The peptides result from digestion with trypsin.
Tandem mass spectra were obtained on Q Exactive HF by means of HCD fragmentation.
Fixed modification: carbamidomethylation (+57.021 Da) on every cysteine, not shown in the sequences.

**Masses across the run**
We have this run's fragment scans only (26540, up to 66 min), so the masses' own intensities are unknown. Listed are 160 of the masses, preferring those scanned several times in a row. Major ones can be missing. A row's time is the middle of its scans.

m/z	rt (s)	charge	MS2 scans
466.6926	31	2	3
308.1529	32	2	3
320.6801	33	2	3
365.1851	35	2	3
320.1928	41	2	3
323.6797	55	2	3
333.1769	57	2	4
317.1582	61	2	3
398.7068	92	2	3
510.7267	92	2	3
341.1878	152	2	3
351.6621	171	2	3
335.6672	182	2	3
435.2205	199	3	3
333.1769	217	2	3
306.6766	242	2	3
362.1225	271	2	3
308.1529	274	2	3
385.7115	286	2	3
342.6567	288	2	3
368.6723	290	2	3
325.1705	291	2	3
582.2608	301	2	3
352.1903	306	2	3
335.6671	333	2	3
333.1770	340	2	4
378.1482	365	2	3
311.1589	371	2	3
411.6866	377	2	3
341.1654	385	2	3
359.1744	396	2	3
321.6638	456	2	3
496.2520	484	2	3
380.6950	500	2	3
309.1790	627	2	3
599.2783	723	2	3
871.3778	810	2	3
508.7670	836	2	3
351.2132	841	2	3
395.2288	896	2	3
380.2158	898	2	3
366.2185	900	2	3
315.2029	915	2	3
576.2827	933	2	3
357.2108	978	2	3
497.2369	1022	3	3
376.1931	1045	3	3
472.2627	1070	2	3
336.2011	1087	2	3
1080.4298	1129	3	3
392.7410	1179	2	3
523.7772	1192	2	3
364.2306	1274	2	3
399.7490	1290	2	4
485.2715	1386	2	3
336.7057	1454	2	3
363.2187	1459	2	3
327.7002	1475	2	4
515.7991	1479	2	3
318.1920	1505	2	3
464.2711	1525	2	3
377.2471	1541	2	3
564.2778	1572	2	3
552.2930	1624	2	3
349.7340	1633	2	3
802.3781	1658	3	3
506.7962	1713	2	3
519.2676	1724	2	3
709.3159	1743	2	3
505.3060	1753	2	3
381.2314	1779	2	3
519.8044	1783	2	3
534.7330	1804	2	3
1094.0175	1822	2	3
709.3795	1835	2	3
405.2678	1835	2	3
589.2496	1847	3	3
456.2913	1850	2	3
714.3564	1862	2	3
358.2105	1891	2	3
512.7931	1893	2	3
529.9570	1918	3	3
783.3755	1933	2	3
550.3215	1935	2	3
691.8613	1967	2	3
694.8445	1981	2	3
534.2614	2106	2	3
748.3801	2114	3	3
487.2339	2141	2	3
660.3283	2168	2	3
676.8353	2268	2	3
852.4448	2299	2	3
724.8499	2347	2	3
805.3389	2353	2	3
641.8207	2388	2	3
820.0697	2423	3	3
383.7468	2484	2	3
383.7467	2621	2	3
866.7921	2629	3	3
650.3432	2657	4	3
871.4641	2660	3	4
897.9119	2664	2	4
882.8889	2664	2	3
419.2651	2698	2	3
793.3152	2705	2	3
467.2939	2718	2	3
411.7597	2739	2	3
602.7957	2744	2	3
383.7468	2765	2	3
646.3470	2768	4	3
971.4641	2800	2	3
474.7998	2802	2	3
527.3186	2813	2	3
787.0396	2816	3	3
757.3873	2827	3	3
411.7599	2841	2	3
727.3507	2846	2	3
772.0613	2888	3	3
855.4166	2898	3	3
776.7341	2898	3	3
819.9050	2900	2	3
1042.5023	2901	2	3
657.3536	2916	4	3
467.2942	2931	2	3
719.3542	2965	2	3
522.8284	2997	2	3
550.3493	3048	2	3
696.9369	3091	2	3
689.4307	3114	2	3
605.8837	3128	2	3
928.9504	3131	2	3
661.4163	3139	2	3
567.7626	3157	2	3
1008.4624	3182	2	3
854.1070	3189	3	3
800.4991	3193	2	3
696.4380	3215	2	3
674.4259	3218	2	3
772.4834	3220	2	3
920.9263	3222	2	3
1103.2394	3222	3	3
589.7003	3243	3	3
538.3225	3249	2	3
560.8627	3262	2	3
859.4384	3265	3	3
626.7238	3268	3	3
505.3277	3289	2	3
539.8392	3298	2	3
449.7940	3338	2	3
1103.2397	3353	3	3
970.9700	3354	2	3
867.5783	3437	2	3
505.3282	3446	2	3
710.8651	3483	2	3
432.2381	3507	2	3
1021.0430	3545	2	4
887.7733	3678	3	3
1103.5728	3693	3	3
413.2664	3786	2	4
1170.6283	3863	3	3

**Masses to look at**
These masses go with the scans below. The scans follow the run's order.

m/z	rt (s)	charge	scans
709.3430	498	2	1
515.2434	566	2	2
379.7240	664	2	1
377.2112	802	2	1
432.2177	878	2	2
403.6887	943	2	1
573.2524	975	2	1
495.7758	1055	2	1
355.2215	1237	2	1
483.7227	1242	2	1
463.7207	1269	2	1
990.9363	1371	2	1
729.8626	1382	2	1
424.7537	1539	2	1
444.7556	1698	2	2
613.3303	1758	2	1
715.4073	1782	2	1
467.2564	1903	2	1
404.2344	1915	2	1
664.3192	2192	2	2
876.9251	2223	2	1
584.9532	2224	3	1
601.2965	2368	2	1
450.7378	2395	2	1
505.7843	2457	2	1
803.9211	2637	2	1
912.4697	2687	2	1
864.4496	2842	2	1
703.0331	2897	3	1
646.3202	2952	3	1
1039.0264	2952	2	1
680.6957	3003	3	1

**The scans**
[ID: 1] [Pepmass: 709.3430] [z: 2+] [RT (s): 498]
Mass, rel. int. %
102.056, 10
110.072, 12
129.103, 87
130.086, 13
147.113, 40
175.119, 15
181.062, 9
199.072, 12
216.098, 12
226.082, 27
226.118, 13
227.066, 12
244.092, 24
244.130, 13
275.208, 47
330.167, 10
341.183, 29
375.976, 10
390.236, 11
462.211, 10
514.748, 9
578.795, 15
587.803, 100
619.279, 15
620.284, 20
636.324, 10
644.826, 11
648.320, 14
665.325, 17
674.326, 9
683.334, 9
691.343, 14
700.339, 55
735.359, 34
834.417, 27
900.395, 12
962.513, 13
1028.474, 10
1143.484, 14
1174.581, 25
Annotated peaks: 147.113 -> y1; 275.208 -> y2; 390.236 -> y3; 648.320 -> y5; 735.359 -> y6; 834.417 -> y7; 962.513 -> y8; 1174.581 -> y10; 587.803 -> y10^2; 644.826 -> y11^2; 244.092 -> b2; 683.334 -> b6; 1028.474 -> b9; 1143.484 -> b10; 129.103 -> y1-H2O; 130.086 -> y1-NH3; 578.795 -> y10-H2O^2; 226.082 -> b2-H2O; 227.066 -> b2-NH3; 665.325 -> b6-H2O; 102.056 -> a1; 216.098 -> a2; 700.339 -> parent-H2O^2; 244.130 -> internal DK; 341.183 -> internal PDK
Rank 1: ENPDKVSEEDKK
Confidence: firm

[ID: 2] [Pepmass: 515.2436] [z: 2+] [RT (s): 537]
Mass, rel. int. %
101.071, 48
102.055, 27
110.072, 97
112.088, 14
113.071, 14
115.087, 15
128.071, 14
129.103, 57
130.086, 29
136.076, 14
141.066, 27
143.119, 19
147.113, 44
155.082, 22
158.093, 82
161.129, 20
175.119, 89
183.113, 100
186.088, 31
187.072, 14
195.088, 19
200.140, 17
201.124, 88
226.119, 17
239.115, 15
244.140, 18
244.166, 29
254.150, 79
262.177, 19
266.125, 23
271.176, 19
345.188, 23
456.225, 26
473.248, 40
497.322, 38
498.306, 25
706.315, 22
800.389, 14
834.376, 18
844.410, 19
Annotated peaks: no ion series assigned
Rank 1: unassigned

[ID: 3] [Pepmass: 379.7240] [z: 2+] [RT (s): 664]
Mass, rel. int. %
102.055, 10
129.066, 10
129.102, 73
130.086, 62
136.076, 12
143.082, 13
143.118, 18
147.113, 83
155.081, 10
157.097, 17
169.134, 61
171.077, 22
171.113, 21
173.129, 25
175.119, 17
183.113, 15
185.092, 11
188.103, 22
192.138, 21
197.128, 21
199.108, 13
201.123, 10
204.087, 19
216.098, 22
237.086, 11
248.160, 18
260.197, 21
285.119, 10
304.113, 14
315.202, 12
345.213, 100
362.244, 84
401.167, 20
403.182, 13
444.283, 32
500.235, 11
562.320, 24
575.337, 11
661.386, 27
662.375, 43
Annotated peaks: 147.113 -> y1; 260.197 -> y2; 562.320 -> y5; 661.386 -> y6; 197.128 -> b2; 129.102 -> y1-H2O; 130.086 -> y1-NH3; 169.134 -> a2
Rank 1: PVNTSIK
Confidence: tentative

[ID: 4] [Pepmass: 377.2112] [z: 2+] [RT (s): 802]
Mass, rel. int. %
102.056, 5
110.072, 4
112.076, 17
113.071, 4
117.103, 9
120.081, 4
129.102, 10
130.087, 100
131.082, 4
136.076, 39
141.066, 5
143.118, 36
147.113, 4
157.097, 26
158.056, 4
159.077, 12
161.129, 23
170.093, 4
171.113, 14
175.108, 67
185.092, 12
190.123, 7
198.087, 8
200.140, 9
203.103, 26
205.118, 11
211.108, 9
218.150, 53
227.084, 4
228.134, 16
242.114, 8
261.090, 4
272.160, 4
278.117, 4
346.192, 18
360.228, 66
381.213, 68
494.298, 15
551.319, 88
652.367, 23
Annotated peaks: 147.113 -> y1; 218.150 -> y2; 381.213 -> y3; 494.298 -> y4; 551.319 -> y5; 652.367 -> y6; 203.103 -> b2; 129.102 -> y1-H2O; 130.087 -> y1-NH3; 200.140 -> y2-H2O; 185.092 -> b2-H2O; 242.114 -> b3-H2O; 175.108 -> a2; 131.082 -> internal TG-CO; 141.066 -> internal TG-H2O; 143.118 -> internal GI-CO; 159.077 -> internal TG; 171.113 -> internal GI; 272.160 -> internal TGI; 136.076 -> immonium Y
Rank 1: TTGIYAK
Confidence: firm

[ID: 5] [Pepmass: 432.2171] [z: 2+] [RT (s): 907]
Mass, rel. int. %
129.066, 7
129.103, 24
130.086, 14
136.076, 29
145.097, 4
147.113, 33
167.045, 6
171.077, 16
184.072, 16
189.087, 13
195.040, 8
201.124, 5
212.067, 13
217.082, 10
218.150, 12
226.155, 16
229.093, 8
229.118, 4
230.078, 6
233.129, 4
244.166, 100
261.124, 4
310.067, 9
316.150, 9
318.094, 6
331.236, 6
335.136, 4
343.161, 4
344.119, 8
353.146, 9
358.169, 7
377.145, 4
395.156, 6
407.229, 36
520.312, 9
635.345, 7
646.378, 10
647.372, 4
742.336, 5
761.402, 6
Annotated peaks: 147.113 -> y1; 244.166 -> y2; 407.229 -> y3; 520.312 -> y4; 635.345 -> y5; 229.093 -> b2; 344.119 -> b3; 129.103 -> y1-H2O; 130.086 -> y1-NH3; 226.155 -> y2-H2O; 212.067 -> b2-NH3; 201.124 -> internal DI-CO; 229.118 -> internal DI; 230.078 -> internal ND; 233.129 -> internal YP-CO; 261.124 -> internal YP; 343.161 -> internal NDI; 136.076 -> immonium Y
Rank 1: NNDIYPK
Confidence: firm

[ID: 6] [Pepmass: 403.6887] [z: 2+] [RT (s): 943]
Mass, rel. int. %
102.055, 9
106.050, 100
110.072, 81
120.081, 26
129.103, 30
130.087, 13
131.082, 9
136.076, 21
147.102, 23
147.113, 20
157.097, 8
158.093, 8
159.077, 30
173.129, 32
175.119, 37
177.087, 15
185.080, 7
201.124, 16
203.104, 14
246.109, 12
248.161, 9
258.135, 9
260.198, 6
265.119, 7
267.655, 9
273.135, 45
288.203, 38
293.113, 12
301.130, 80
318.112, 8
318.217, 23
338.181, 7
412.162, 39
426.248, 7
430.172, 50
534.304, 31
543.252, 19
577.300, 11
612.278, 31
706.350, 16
Annotated peaks: 106.050 -> y1; 177.087 -> y2; 301.130 -> b2; 430.172 -> b3; 543.252 -> b4; 159.077 -> y2-H2O; 246.109 -> y3-H2O; 412.162 -> b3-H2O; 612.278 -> b5-H2O; 273.135 -> a2; 173.129 -> internal IS-CO; 201.124 -> internal IS; 265.119 -> internal YE-CO; 293.113 -> internal YE; 102.055 -> immonium E; 110.072 -> immonium H; 136.076 -> immonium Y
Rank 1: HYEISAS
Confidence: firm

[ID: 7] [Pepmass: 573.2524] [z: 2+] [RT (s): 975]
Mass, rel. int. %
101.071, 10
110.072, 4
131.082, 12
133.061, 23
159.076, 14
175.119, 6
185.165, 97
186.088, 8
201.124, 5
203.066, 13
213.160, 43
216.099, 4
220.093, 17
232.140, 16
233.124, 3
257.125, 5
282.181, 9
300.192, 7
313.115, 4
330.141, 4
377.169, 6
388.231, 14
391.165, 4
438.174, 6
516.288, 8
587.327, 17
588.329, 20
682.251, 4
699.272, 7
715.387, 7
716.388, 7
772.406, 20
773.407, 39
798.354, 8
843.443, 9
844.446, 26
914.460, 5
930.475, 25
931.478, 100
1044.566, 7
Annotated peaks: 133.061 -> y1; 220.093 -> y2; 438.174 -> b4; 798.354 -> b7; 203.066 -> y2-NH3; 330.141 -> y3-H2O; 391.165 -> b7-NH3^2; 101.071 -> immonium Q; 110.072 -> immonium H
Rank 1: GNHEFNVQSN
Confidence: good

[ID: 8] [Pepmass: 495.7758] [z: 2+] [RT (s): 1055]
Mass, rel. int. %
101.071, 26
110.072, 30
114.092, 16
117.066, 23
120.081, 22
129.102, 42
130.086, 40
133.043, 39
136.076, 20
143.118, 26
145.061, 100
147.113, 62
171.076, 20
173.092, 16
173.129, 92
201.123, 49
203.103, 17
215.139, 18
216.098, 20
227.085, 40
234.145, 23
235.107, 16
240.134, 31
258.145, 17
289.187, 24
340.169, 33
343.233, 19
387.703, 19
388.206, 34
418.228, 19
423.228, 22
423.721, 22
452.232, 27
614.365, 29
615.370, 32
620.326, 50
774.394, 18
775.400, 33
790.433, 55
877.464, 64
Annotated peaks: 147.113 -> y1; 289.187 -> y3; 418.228 -> y4; 620.326 -> y6; 790.433 -> y8; 877.464 -> y9; 201.123 -> b2; 258.145 -> b3; 129.102 -> y1-H2O; 130.086 -> y1-NH3; 240.134 -> b3-H2O; 173.129 -> a2
Rank 1: LSGITTEAAK
Confidence: firm

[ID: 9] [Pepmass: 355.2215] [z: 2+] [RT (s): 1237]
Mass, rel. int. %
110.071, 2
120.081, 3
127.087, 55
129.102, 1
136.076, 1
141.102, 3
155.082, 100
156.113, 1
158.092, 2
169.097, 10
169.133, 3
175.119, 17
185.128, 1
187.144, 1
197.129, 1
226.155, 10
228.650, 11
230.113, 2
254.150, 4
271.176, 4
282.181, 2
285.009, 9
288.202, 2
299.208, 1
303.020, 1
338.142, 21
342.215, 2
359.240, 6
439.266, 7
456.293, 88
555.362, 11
Annotated peaks: 175.119 -> y1; 288.202 -> y2; 359.240 -> y3; 456.293 -> y4; 228.650 -> y4^2; 555.362 -> y5; 155.082 -> b2; 254.150 -> b3; 158.092 -> y1-NH3; 271.176 -> y2-NH3; 342.215 -> y3-NH3; 439.266 -> y4-NH3; 127.087 -> a2; 226.155 -> a3; 141.102 -> internal PA-CO; 169.097 -> internal PA; 169.133 -> internal PV-CO; 185.128 -> internal AI; 197.129 -> internal PV; 282.181 -> internal PAI
Rank 1: GPVPAIR
Confidence: firm

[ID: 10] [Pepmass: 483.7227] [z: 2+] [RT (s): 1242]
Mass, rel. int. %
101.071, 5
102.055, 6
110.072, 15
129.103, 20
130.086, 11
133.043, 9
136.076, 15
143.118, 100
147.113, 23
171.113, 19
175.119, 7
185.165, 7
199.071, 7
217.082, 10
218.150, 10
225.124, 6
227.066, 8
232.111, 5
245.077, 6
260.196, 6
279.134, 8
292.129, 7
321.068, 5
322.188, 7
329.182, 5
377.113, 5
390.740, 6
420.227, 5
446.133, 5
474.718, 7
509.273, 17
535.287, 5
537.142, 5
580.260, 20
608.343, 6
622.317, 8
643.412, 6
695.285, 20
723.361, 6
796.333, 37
Annotated peaks: 147.113 -> y1; 260.196 -> y2; 420.227 -> y3; 580.260 -> y4; 695.285 -> y5; 796.333 -> y6; 171.113 -> b2; 129.103 -> y1-H2O; 130.086 -> y1-NH3; 143.118 -> a2; 474.718 -> parent-H2O^2; 199.071 -> internal TD-H2O; 217.082 -> internal TD; 321.068 -> internal CC; 377.113 -> internal TDC; 537.142 -> internal TDCC; 133.043 -> immonium C(cam)
Rank 1: GLTDCCLK
Confidence: good

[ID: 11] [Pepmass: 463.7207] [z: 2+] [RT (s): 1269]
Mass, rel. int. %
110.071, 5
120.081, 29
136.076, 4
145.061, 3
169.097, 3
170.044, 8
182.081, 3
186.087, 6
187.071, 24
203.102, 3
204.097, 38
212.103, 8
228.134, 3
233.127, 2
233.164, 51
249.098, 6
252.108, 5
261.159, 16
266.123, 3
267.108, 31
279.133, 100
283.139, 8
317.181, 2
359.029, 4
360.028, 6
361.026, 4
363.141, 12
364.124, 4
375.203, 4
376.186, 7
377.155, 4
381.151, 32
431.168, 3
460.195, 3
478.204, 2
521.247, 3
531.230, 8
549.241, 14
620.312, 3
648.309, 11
Annotated peaks: 182.081 -> y1; 279.133 -> y2; 267.108 -> b2; 381.151 -> b3; 478.204 -> b4; 549.241 -> b5; 648.309 -> b6; 249.098 -> b2-H2O; 363.141 -> b3-H2O; 364.124 -> b3-NH3; 460.195 -> b4-H2O; 531.230 -> b5-H2O; 521.247 -> a5; 620.312 -> a6; 169.097 -> internal PA; 212.103 -> internal NP; 252.108 -> internal HN; 283.139 -> internal NPA; 110.071 -> immonium H; 136.076 -> immonium Y
Rank 1: EHNPAVPY
Confidence: firm

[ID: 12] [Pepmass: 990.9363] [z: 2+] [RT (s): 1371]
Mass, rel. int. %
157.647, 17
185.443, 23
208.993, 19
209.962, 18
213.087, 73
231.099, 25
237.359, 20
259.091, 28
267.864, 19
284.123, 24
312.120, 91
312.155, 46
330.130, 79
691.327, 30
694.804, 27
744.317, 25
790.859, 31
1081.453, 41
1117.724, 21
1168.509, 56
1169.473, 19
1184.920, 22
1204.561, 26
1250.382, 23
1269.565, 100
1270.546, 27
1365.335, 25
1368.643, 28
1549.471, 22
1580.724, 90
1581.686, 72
Annotated peaks: 691.327 -> y6; 1168.509 -> y11; 1269.565 -> y12; 1368.643 -> y13; 1580.724 -> y15; 790.859 -> y15^2; 259.091 -> b2; 330.130 -> b3; 312.120 -> b3-H2O; 231.099 -> a2; 213.087 -> internal PD; 284.123 -> internal APD; 312.155 -> internal PDV
Rank 1: EEAAPDVTSGTTMSAEEQK
Confidence: good

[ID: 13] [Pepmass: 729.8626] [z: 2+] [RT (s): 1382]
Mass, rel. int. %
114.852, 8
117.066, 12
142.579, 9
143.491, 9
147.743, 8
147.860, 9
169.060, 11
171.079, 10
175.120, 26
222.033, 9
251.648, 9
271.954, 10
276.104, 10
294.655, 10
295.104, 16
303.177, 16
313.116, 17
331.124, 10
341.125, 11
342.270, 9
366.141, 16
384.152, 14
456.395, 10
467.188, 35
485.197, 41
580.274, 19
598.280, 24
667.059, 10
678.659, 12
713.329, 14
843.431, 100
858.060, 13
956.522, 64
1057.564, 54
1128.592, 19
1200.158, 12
Annotated peaks: 175.120 -> y1; 303.177 -> y3; 843.431 -> y8; 956.522 -> y9; 1057.564 -> y10; 1128.592 -> y11; 331.124 -> b4; 169.060 -> b2-H2O; 313.116 -> b4-H2O; 384.152 -> b5-H2O; 485.197 -> b6-H2O; 598.280 -> b7-H2O
Rank 1: EGGSATIIPNSEGAR
Confidence: good

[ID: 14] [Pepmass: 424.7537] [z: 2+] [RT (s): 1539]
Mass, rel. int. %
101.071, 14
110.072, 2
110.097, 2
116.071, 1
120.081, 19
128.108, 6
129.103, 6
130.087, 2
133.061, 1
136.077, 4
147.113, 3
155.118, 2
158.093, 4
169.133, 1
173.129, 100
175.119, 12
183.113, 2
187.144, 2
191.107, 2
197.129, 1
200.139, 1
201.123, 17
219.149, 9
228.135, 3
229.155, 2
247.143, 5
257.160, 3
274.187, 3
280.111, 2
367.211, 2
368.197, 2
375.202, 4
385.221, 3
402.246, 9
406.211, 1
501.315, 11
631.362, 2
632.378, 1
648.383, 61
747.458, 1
Annotated peaks: 175.119 -> y1; 274.187 -> y2; 402.246 -> y3; 501.315 -> y4; 648.383 -> y5; 747.458 -> y6; 201.123 -> b2; 158.093 -> y1-NH3; 257.160 -> y2-NH3; 385.221 -> y3-NH3; 631.362 -> y5-NH3; 183.113 -> b2-H2O; 173.129 -> a2; 200.139 -> internal VQ-CO; 219.149 -> internal VF-CO; 228.135 -> internal VQ; 247.143 -> internal VF; 375.202 -> internal FVQ; 101.071 -> immonium Q; 120.081 -> immonium F
Rank 1: TVFVQVR
Confidence: firm

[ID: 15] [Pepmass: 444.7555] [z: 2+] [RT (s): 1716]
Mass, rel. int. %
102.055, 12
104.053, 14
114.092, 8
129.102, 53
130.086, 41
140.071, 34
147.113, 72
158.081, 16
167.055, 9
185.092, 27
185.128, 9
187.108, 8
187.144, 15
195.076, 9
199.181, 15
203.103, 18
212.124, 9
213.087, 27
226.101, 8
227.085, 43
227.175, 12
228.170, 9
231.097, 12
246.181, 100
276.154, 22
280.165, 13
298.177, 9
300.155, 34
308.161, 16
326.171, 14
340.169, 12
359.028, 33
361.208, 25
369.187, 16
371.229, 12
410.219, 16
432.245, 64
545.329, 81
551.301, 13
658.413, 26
Annotated peaks: 147.113 -> y1; 246.181 -> y2; 361.208 -> y3; 432.245 -> y4; 545.329 -> y5; 658.413 -> y6; 231.097 -> b2; 129.102 -> y1-H2O; 130.086 -> y1-NH3; 228.170 -> y2-H2O; 371.229 -> y7-H2O^2; 213.087 -> b2-H2O; 326.171 -> b3-H2O; 102.055 -> a1; 203.103 -> a2; 185.128 -> internal LA; 199.181 -> internal IL-CO; 227.175 -> internal IL; 300.155 -> internal LAD
Rank 1: ETILADVK
Confidence: firm

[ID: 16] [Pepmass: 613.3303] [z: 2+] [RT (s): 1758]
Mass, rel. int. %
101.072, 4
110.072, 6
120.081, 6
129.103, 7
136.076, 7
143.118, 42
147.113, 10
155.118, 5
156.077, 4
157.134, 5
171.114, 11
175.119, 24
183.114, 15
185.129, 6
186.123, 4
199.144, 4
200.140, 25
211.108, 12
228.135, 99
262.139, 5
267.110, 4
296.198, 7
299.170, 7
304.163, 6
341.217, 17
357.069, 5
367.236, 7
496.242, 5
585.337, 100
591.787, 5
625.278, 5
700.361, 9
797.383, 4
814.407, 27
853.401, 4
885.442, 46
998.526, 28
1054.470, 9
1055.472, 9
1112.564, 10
Annotated peaks: 175.119 -> y1; 304.163 -> y2; 585.337 -> y5; 700.361 -> y6; 814.407 -> y7; 885.442 -> y8; 998.526 -> y9; 1112.564 -> y10; 228.135 -> b2; 341.217 -> b3; 797.383 -> y7-NH3; 211.108 -> b2-NH3; 200.140 -> a2; 157.134 -> internal LA-CO; 185.129 -> internal LA; 299.170 -> internal NLA
Rank 1: INLANDPAIER
Confidence: firm

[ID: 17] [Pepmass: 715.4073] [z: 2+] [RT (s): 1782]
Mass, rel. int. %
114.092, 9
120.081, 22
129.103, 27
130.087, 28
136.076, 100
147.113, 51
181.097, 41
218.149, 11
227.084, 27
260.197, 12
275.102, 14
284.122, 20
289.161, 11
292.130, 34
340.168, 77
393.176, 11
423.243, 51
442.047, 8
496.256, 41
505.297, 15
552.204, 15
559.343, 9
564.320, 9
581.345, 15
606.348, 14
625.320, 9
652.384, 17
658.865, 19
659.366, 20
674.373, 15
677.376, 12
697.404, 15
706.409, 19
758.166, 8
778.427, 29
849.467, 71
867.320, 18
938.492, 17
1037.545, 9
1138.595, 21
Annotated peaks: no ion series assigned
Rank 1: none found

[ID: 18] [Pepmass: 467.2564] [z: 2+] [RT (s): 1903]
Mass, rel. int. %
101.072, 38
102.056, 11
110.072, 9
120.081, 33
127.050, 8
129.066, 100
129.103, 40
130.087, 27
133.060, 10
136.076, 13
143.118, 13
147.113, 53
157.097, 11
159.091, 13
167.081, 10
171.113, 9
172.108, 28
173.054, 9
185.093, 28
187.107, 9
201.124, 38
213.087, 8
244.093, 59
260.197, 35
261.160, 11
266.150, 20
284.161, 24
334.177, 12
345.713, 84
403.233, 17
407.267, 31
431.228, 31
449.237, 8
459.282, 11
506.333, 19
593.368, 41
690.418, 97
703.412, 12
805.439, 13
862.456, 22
Annotated peaks: 147.113 -> y1; 260.197 -> y2; 407.267 -> y3; 506.333 -> y4; 593.368 -> y5; 690.418 -> y6; 345.713 -> y6^2; 805.439 -> y7; 129.066 -> b2; 244.093 -> b3; 129.103 -> y1-H2O; 130.087 -> y1-NH3; 101.072 -> a2; 157.097 -> internal PS-CO; 167.081 -> internal PS-H2O; 173.054 -> internal GD; 185.093 -> internal PS; 187.107 -> internal SV; 213.087 -> internal DP; 261.160 -> internal FL; 266.150 -> internal PSV-H2O; 284.161 -> internal PSV; 334.177 -> internal SVF; 431.228 -> internal PSVF; 120.081 -> immonium F
Rank 1: AGDPSVFLK
Confidence: firm

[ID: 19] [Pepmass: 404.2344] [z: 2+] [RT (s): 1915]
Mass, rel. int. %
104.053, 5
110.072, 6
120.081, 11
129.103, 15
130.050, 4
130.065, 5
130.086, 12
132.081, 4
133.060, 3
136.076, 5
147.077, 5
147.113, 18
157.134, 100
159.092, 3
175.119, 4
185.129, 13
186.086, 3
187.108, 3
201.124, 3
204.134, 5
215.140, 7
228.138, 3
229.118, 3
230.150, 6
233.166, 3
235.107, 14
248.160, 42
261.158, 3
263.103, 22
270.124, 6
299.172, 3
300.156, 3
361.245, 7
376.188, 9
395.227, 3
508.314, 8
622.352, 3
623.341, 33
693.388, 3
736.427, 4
Annotated peaks: 147.113 -> y1; 248.160 -> y2; 361.245 -> y3; 508.314 -> y4; 623.341 -> y5; 736.427 -> y6; 185.129 -> b2; 300.156 -> b3; 129.103 -> y1-H2O; 130.086 -> y1-NH3; 230.150 -> y2-H2O; 157.134 -> a2; 395.227 -> parent-H2O^2; 201.124 -> internal ID-CO; 215.140 -> internal IT; 229.118 -> internal ID; 233.166 -> internal FI-CO; 235.107 -> internal DF-CO; 261.158 -> internal FI; 263.103 -> internal DF; 376.188 -> internal IDF; 120.081 -> immonium F
Rank 1: AIDFITK
Confidence: firm

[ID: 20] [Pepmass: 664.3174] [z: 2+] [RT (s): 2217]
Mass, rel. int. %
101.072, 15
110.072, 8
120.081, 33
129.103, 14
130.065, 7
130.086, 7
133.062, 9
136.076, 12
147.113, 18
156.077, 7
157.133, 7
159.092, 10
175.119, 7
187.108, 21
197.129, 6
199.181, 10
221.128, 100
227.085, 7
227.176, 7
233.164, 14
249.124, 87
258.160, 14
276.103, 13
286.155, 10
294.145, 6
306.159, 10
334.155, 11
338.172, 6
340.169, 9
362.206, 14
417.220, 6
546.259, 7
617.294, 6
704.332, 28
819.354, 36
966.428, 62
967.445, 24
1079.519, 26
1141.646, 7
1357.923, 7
Annotated peaks: 175.119 -> y1; 417.220 -> y4; 546.259 -> y5; 617.294 -> y6; 704.332 -> y7; 819.354 -> y8; 966.428 -> y9; 1079.519 -> y10; 249.124 -> b2; 362.206 -> b3; 221.128 -> a2; 101.072 -> immonium Q; 120.081 -> immonium F
Rank 1: TFIFDSAEQGGR
Confidence: firm

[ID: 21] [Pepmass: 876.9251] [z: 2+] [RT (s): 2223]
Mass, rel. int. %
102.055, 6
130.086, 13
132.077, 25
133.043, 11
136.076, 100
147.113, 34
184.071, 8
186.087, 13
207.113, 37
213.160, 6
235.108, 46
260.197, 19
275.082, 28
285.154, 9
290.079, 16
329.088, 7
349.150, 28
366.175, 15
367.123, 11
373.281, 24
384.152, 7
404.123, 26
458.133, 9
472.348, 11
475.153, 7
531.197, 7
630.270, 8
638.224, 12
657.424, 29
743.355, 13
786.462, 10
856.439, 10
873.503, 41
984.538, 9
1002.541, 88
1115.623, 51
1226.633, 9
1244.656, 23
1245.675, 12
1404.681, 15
Annotated peaks: 147.113 -> y1; 260.197 -> y2; 373.281 -> y3; 472.348 -> y4; 657.424 -> y6; 786.462 -> y7; 873.503 -> y8; 1002.541 -> y9; 1115.623 -> y10; 1244.656 -> y11; 1404.681 -> y12; 235.108 -> b2; 349.150 -> b3; 638.224 -> b5; 130.086 -> y1-NH3; 984.538 -> y9-H2O; 207.113 -> a2; 186.087 -> internal AN; 213.160 -> internal VL; 275.082 -> internal NC; 285.154 -> internal GQV; 290.079 -> internal CE; 404.123 -> internal NCE; 102.055 -> immonium E; 133.043 -> immonium C(cam); 136.076 -> immonium Y
Rank 1: YANCEIESEGQVLIK
Confidence: firm

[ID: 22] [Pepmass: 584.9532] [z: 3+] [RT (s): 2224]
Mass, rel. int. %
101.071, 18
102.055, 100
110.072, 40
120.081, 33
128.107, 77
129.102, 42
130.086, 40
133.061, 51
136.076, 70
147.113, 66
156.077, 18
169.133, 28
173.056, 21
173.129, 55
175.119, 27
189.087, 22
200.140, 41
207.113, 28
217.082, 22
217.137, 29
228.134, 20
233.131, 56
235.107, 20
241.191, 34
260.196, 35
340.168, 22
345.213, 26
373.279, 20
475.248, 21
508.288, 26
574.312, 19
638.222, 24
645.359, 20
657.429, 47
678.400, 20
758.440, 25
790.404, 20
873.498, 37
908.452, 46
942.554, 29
The same neutral mass as scan 21, at another charge and at about the same time. Shared peaks include scan 21's b2, b5, y1, y2, y3, y6 and y8.
Annotated peaks: 147.113 -> y1; 260.196 -> y2; 373.279 -> y3; 657.429 -> y6; 873.498 -> y8; 235.107 -> b2; 638.222 -> b5; 129.102 -> y1-H2O; 130.086 -> y1-NH3; 207.113 -> a2; 101.071 -> immonium Q; 102.055 -> immonium E; 136.076 -> immonium Y
Rank 1: YANCEIESEGQVLIK
Confidence: firm

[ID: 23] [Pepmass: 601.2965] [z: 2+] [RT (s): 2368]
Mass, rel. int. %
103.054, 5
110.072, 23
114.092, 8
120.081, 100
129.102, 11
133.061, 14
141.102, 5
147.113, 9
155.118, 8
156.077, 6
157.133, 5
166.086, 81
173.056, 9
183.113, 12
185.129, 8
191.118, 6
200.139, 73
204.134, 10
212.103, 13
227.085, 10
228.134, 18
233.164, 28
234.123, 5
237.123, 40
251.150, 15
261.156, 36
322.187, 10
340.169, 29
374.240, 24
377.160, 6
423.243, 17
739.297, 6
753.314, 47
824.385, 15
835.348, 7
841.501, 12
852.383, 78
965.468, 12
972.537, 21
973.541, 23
Annotated peaks: 166.086 -> y1; 237.123 -> y2; 251.150 -> b2; 322.187 -> b3; 753.314 -> b7; 377.160 -> b7^2; 852.383 -> b8; 965.468 -> b9; 824.385 -> a8; 157.133 -> internal IA-CO; 185.129 -> internal IA; 110.072 -> immonium H; 120.081 -> immonium F
Rank 1: IHANSDDVIAF
Confidence: firm

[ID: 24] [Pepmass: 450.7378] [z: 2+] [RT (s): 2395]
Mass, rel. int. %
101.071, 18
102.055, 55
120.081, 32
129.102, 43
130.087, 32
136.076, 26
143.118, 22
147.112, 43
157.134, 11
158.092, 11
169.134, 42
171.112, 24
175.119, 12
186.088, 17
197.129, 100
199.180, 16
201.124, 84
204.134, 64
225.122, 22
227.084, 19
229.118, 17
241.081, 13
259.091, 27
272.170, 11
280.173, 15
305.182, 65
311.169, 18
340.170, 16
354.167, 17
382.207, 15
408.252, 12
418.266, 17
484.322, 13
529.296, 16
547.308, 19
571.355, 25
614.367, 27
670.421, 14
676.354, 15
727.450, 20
Annotated peaks: 147.112 -> y1; 204.134 -> y2; 305.182 -> y3; 418.266 -> y4; 547.308 -> y5; 676.354 -> y6; 225.122 -> b2; 354.167 -> b3; 129.102 -> y1-H2O; 130.087 -> y1-NH3; 201.124 -> y4-NH3^2; 529.296 -> y5-H2O; 197.129 -> a2; 241.081 -> internal EE-H2O; 259.091 -> internal EE; 101.071 -> immonium Q; 102.055 -> immonium E
Rank 1: [Gln->pyro-Glu]-QLEELTGK
Confidence: firm

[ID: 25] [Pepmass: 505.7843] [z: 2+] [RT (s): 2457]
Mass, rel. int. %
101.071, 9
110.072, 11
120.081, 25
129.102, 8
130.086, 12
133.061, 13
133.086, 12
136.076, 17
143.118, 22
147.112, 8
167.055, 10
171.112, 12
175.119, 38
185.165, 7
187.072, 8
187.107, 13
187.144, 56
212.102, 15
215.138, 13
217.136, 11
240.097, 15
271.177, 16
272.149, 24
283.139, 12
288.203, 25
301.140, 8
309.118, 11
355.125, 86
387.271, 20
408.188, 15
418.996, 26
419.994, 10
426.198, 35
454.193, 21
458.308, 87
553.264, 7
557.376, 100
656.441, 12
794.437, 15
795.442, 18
Annotated peaks: 175.119 -> y1; 288.203 -> y2; 387.271 -> y3; 458.308 -> y4; 557.376 -> y5; 656.441 -> y6; 240.097 -> b3; 355.125 -> b4; 454.193 -> b5; 553.264 -> b6; 271.177 -> y2-NH3; 212.102 -> a3; 426.198 -> a5; 143.118 -> internal VA-CO; 171.112 -> internal VA; 187.072 -> internal AD; 101.071 -> immonium Q
Rank 1: [Gln->pyro-Glu]-QGADVVAVIR
Confidence: firm

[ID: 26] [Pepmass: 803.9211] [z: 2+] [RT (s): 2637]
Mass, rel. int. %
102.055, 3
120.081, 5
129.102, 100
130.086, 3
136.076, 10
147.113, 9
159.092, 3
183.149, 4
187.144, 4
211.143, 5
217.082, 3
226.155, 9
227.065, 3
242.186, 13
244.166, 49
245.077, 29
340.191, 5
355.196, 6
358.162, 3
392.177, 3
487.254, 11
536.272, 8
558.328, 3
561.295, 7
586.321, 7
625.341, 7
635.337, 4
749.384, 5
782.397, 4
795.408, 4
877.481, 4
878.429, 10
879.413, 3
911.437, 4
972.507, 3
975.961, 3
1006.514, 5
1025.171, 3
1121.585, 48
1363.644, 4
Annotated peaks: 147.113 -> y1; 244.166 -> y2; 536.272 -> y4; 635.337 -> y5; 782.397 -> y6; 911.437 -> y7; 1121.585 -> y9; 561.295 -> y9^2; 625.341 -> y10^2; 245.077 -> b2; 358.162 -> b3; 972.507 -> b8; 129.102 -> y1-H2O; 130.086 -> y1-NH3; 226.155 -> y2-H2O; 355.196 -> y3-H2O; 1006.514 -> y8-H2O; 227.065 -> b2-H2O; 340.191 -> b6-NH3^2; 102.055 -> a1; 217.082 -> a2; 795.408 -> parent-NH3^2; 183.149 -> internal PL-CO; 211.143 -> internal PL; 242.186 -> internal IK; 487.254 -> internal PLEF; 586.321 -> internal PLEFV; 749.384 -> internal PLEFVY; 120.081 -> immonium F; 136.076 -> immonium Y
Rank 1: EDIKPLEFVYEPK
Confidence: firm

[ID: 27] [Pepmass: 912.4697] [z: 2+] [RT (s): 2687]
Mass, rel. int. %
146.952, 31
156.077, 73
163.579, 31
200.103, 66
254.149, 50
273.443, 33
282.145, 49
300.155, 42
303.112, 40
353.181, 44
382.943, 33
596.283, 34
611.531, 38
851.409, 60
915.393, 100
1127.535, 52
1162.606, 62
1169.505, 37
Annotated peaks: no ion series assigned
Rank 1: no confident match

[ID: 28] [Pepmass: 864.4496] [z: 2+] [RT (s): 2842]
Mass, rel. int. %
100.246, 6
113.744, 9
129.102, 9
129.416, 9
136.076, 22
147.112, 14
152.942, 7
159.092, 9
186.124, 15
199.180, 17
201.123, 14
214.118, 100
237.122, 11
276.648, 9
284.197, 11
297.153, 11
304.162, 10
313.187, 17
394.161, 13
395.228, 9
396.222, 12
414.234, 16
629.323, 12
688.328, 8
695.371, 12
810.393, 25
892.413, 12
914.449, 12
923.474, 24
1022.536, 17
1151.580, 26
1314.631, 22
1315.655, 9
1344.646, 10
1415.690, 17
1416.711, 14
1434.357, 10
Annotated peaks: 147.112 -> y1; 395.228 -> y3; 695.371 -> y6; 810.393 -> y7; 923.474 -> y8; 1022.536 -> y9; 1151.580 -> y10; 1415.690 -> y12; 214.118 -> b2; 313.187 -> b3; 414.234 -> b4; 129.102 -> y1-H2O; 396.222 -> b4-H2O; 688.328 -> b6-H2O; 1315.655 -> b12-H2O; 1416.711 -> b13-H2O; 186.124 -> a2; 201.123 -> internal VT; 394.161 -> internal TYE; 136.076 -> immonium Y
Rank 1: VNVTYEVLDSNVTFK
Confidence: firm

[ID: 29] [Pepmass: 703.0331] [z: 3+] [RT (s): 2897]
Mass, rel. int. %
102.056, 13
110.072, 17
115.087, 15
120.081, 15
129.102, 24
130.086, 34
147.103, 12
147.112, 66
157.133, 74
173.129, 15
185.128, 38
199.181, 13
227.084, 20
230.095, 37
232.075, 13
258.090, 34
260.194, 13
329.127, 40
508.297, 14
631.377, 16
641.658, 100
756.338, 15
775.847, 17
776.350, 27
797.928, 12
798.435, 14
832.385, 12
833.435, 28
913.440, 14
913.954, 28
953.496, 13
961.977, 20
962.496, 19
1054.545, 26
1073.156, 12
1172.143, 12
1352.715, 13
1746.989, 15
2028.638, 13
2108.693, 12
Annotated peaks: 147.112 -> y1; 260.194 -> y2; 953.496 -> y8; 1054.545 -> y9; 1352.715 -> y12; 797.928 -> y14^2; 833.435 -> y15^2; 913.440 -> y16^2; 961.977 -> y17^2; 641.658 -> y17^3; 185.128 -> b2; 129.102 -> y1-H2O; 130.086 -> y1-NH3; 157.133 -> a2; 329.127 -> internal APC; 102.056 -> immonium E; 110.072 -> immonium H; 798.435 -> y14^2 isotope
Rank 1: IAPCALENAITNHEAELIK
Confidence: good

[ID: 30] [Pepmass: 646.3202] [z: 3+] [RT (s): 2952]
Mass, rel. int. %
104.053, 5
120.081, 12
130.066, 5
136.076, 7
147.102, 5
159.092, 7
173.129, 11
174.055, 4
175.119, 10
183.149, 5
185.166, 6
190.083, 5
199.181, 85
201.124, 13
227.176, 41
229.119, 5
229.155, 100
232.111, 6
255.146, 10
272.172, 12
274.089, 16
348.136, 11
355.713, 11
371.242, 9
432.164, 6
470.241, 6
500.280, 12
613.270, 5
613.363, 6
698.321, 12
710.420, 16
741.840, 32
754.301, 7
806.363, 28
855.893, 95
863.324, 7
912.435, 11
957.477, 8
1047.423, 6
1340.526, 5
Annotated peaks: 175.119 -> y1; 272.172 -> y2; 371.242 -> y3; 500.280 -> y4; 613.363 -> y5; 710.420 -> y6; 355.713 -> y6^2; 957.477 -> y8; 613.270 -> y10^2; 698.321 -> y12^2; 741.840 -> y13^2; 806.363 -> y14^2; 855.893 -> y15^2; 912.435 -> y16^2; 227.176 -> b2; 255.146 -> y2-NH3; 470.241 -> y8-H2O^2; 199.181 -> a2; 201.124 -> internal VE-CO; 229.119 -> internal VE; 104.053 -> immonium M
Rank 1: LIVESGLMDCSPIEVPR plus a sodium ion in place of a proton (+21.982 Da), site not determined
Confidence: good

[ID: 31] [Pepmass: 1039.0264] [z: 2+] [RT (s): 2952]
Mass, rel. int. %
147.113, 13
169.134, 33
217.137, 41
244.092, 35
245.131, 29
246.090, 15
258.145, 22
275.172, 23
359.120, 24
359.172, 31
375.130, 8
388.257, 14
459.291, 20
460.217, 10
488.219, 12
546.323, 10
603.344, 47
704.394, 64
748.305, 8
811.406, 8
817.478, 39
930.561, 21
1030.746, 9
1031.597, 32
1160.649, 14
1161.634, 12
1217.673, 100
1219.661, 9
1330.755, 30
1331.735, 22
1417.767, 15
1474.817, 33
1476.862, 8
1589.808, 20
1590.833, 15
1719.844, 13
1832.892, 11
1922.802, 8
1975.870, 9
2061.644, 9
Annotated peaks: 147.113 -> y1; 275.172 -> y2; 388.257 -> y3; 459.291 -> y4; 546.323 -> y5; 603.344 -> y6; 704.394 -> y7; 817.478 -> y8; 930.561 -> y9; 1031.597 -> y10; 1160.649 -> y11; 1217.673 -> y12; 1330.755 -> y13; 1417.767 -> y14; 1474.817 -> y15; 245.131 -> b2; 359.172 -> b3; 488.219 -> b4; 258.145 -> y2-NH3; 217.137 -> a2; 244.092 -> internal NE; 246.090 -> internal MN; 359.120 -> internal NED; 375.130 -> internal MNE
Rank 1: LMNEDGSLGETLLTGSALQK
Confidence: firm

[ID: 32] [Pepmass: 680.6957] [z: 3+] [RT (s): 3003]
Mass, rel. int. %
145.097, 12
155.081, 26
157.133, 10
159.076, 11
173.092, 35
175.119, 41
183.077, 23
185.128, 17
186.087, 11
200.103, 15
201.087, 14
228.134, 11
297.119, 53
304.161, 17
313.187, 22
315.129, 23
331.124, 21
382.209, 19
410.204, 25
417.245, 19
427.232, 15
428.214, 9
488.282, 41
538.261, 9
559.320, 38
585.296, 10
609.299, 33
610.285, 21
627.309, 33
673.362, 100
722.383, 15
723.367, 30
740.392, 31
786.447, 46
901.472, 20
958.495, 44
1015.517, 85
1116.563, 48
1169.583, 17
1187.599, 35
Annotated peaks: 175.119 -> y1; 304.161 -> y2; 417.245 -> y3; 488.282 -> y4; 559.320 -> y5; 673.362 -> y6; 786.447 -> y7; 901.472 -> y8; 958.495 -> y9; 1015.517 -> y10; 1116.563 -> y11; 1187.599 -> y12; 201.087 -> b2; 315.129 -> b3; 428.214 -> b4; 627.309 -> b6; 740.392 -> b7; 1169.583 -> y12-H2O; 585.296 -> y12-H2O^2; 183.077 -> b2-H2O; 297.119 -> b3-H2O; 410.204 -> b4-H2O; 538.261 -> b5-H2O; 609.299 -> b6-H2O; 610.285 -> b6-NH3; 722.383 -> b7-H2O; 723.367 -> b7-NH3; 173.092 -> a2; 157.133 -> internal AL-CO; 159.076 -> internal TG; 185.128 -> internal AL; 186.087 -> internal AN; 200.103 -> internal QA; 228.134 -> internal NL; 313.187 -> internal LQA; 331.124 -> internal TGGD; 427.232 -> internal ANLQ
Rank 1: EANLQALIATGGDINAAIER
Confidence: firm

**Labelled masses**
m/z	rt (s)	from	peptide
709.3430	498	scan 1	ENPDKVSEEDKK
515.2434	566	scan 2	unassigned
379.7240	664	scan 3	PVNTSIK (uncertain)
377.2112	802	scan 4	TTGIYAK
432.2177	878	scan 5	NNDIYPK
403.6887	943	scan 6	HYEISAS
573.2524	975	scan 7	GNHEFNVQSN
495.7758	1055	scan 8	LSGITTEAAK
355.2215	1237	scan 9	GPVPAIR
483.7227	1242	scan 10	GLTDCCLK
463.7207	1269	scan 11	EHNPAVPY
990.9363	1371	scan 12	EEAAPDVTSGTTMSAEEQK
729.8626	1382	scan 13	EGGSATIIPNSEGAR
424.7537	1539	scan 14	TVFVQVR
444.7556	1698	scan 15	ETILADVK
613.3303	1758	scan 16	INLANDPAIER
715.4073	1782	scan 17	unassigned
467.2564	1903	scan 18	AGDPSVFLK
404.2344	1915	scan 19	AIDFITK
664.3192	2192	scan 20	TFIFDSAEQGGR
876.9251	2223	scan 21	YANCEIESEGQVLIK
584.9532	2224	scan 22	YANCEIESEGQVLIK
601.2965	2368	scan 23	IHANSDDVIAF
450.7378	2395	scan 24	[Gln->pyro-Glu]-QLEELTGK
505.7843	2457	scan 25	[Gln->pyro-Glu]-QGADVVAVIR
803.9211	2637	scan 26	EDIKPLEFVYEPK
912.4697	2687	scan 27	unassigned
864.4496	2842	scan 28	VNVTYEVLDSNVTFK
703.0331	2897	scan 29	IAPCALENAITNHEAELIK
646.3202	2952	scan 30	LIVESGLMDCSPIEVPR and a sodium ion in place of a proton (+21.982 Da), position not fixed by the fragments
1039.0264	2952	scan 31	LMNEDGSLGETLLTGSALQK
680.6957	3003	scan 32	EANLQALIATGGDINAAIER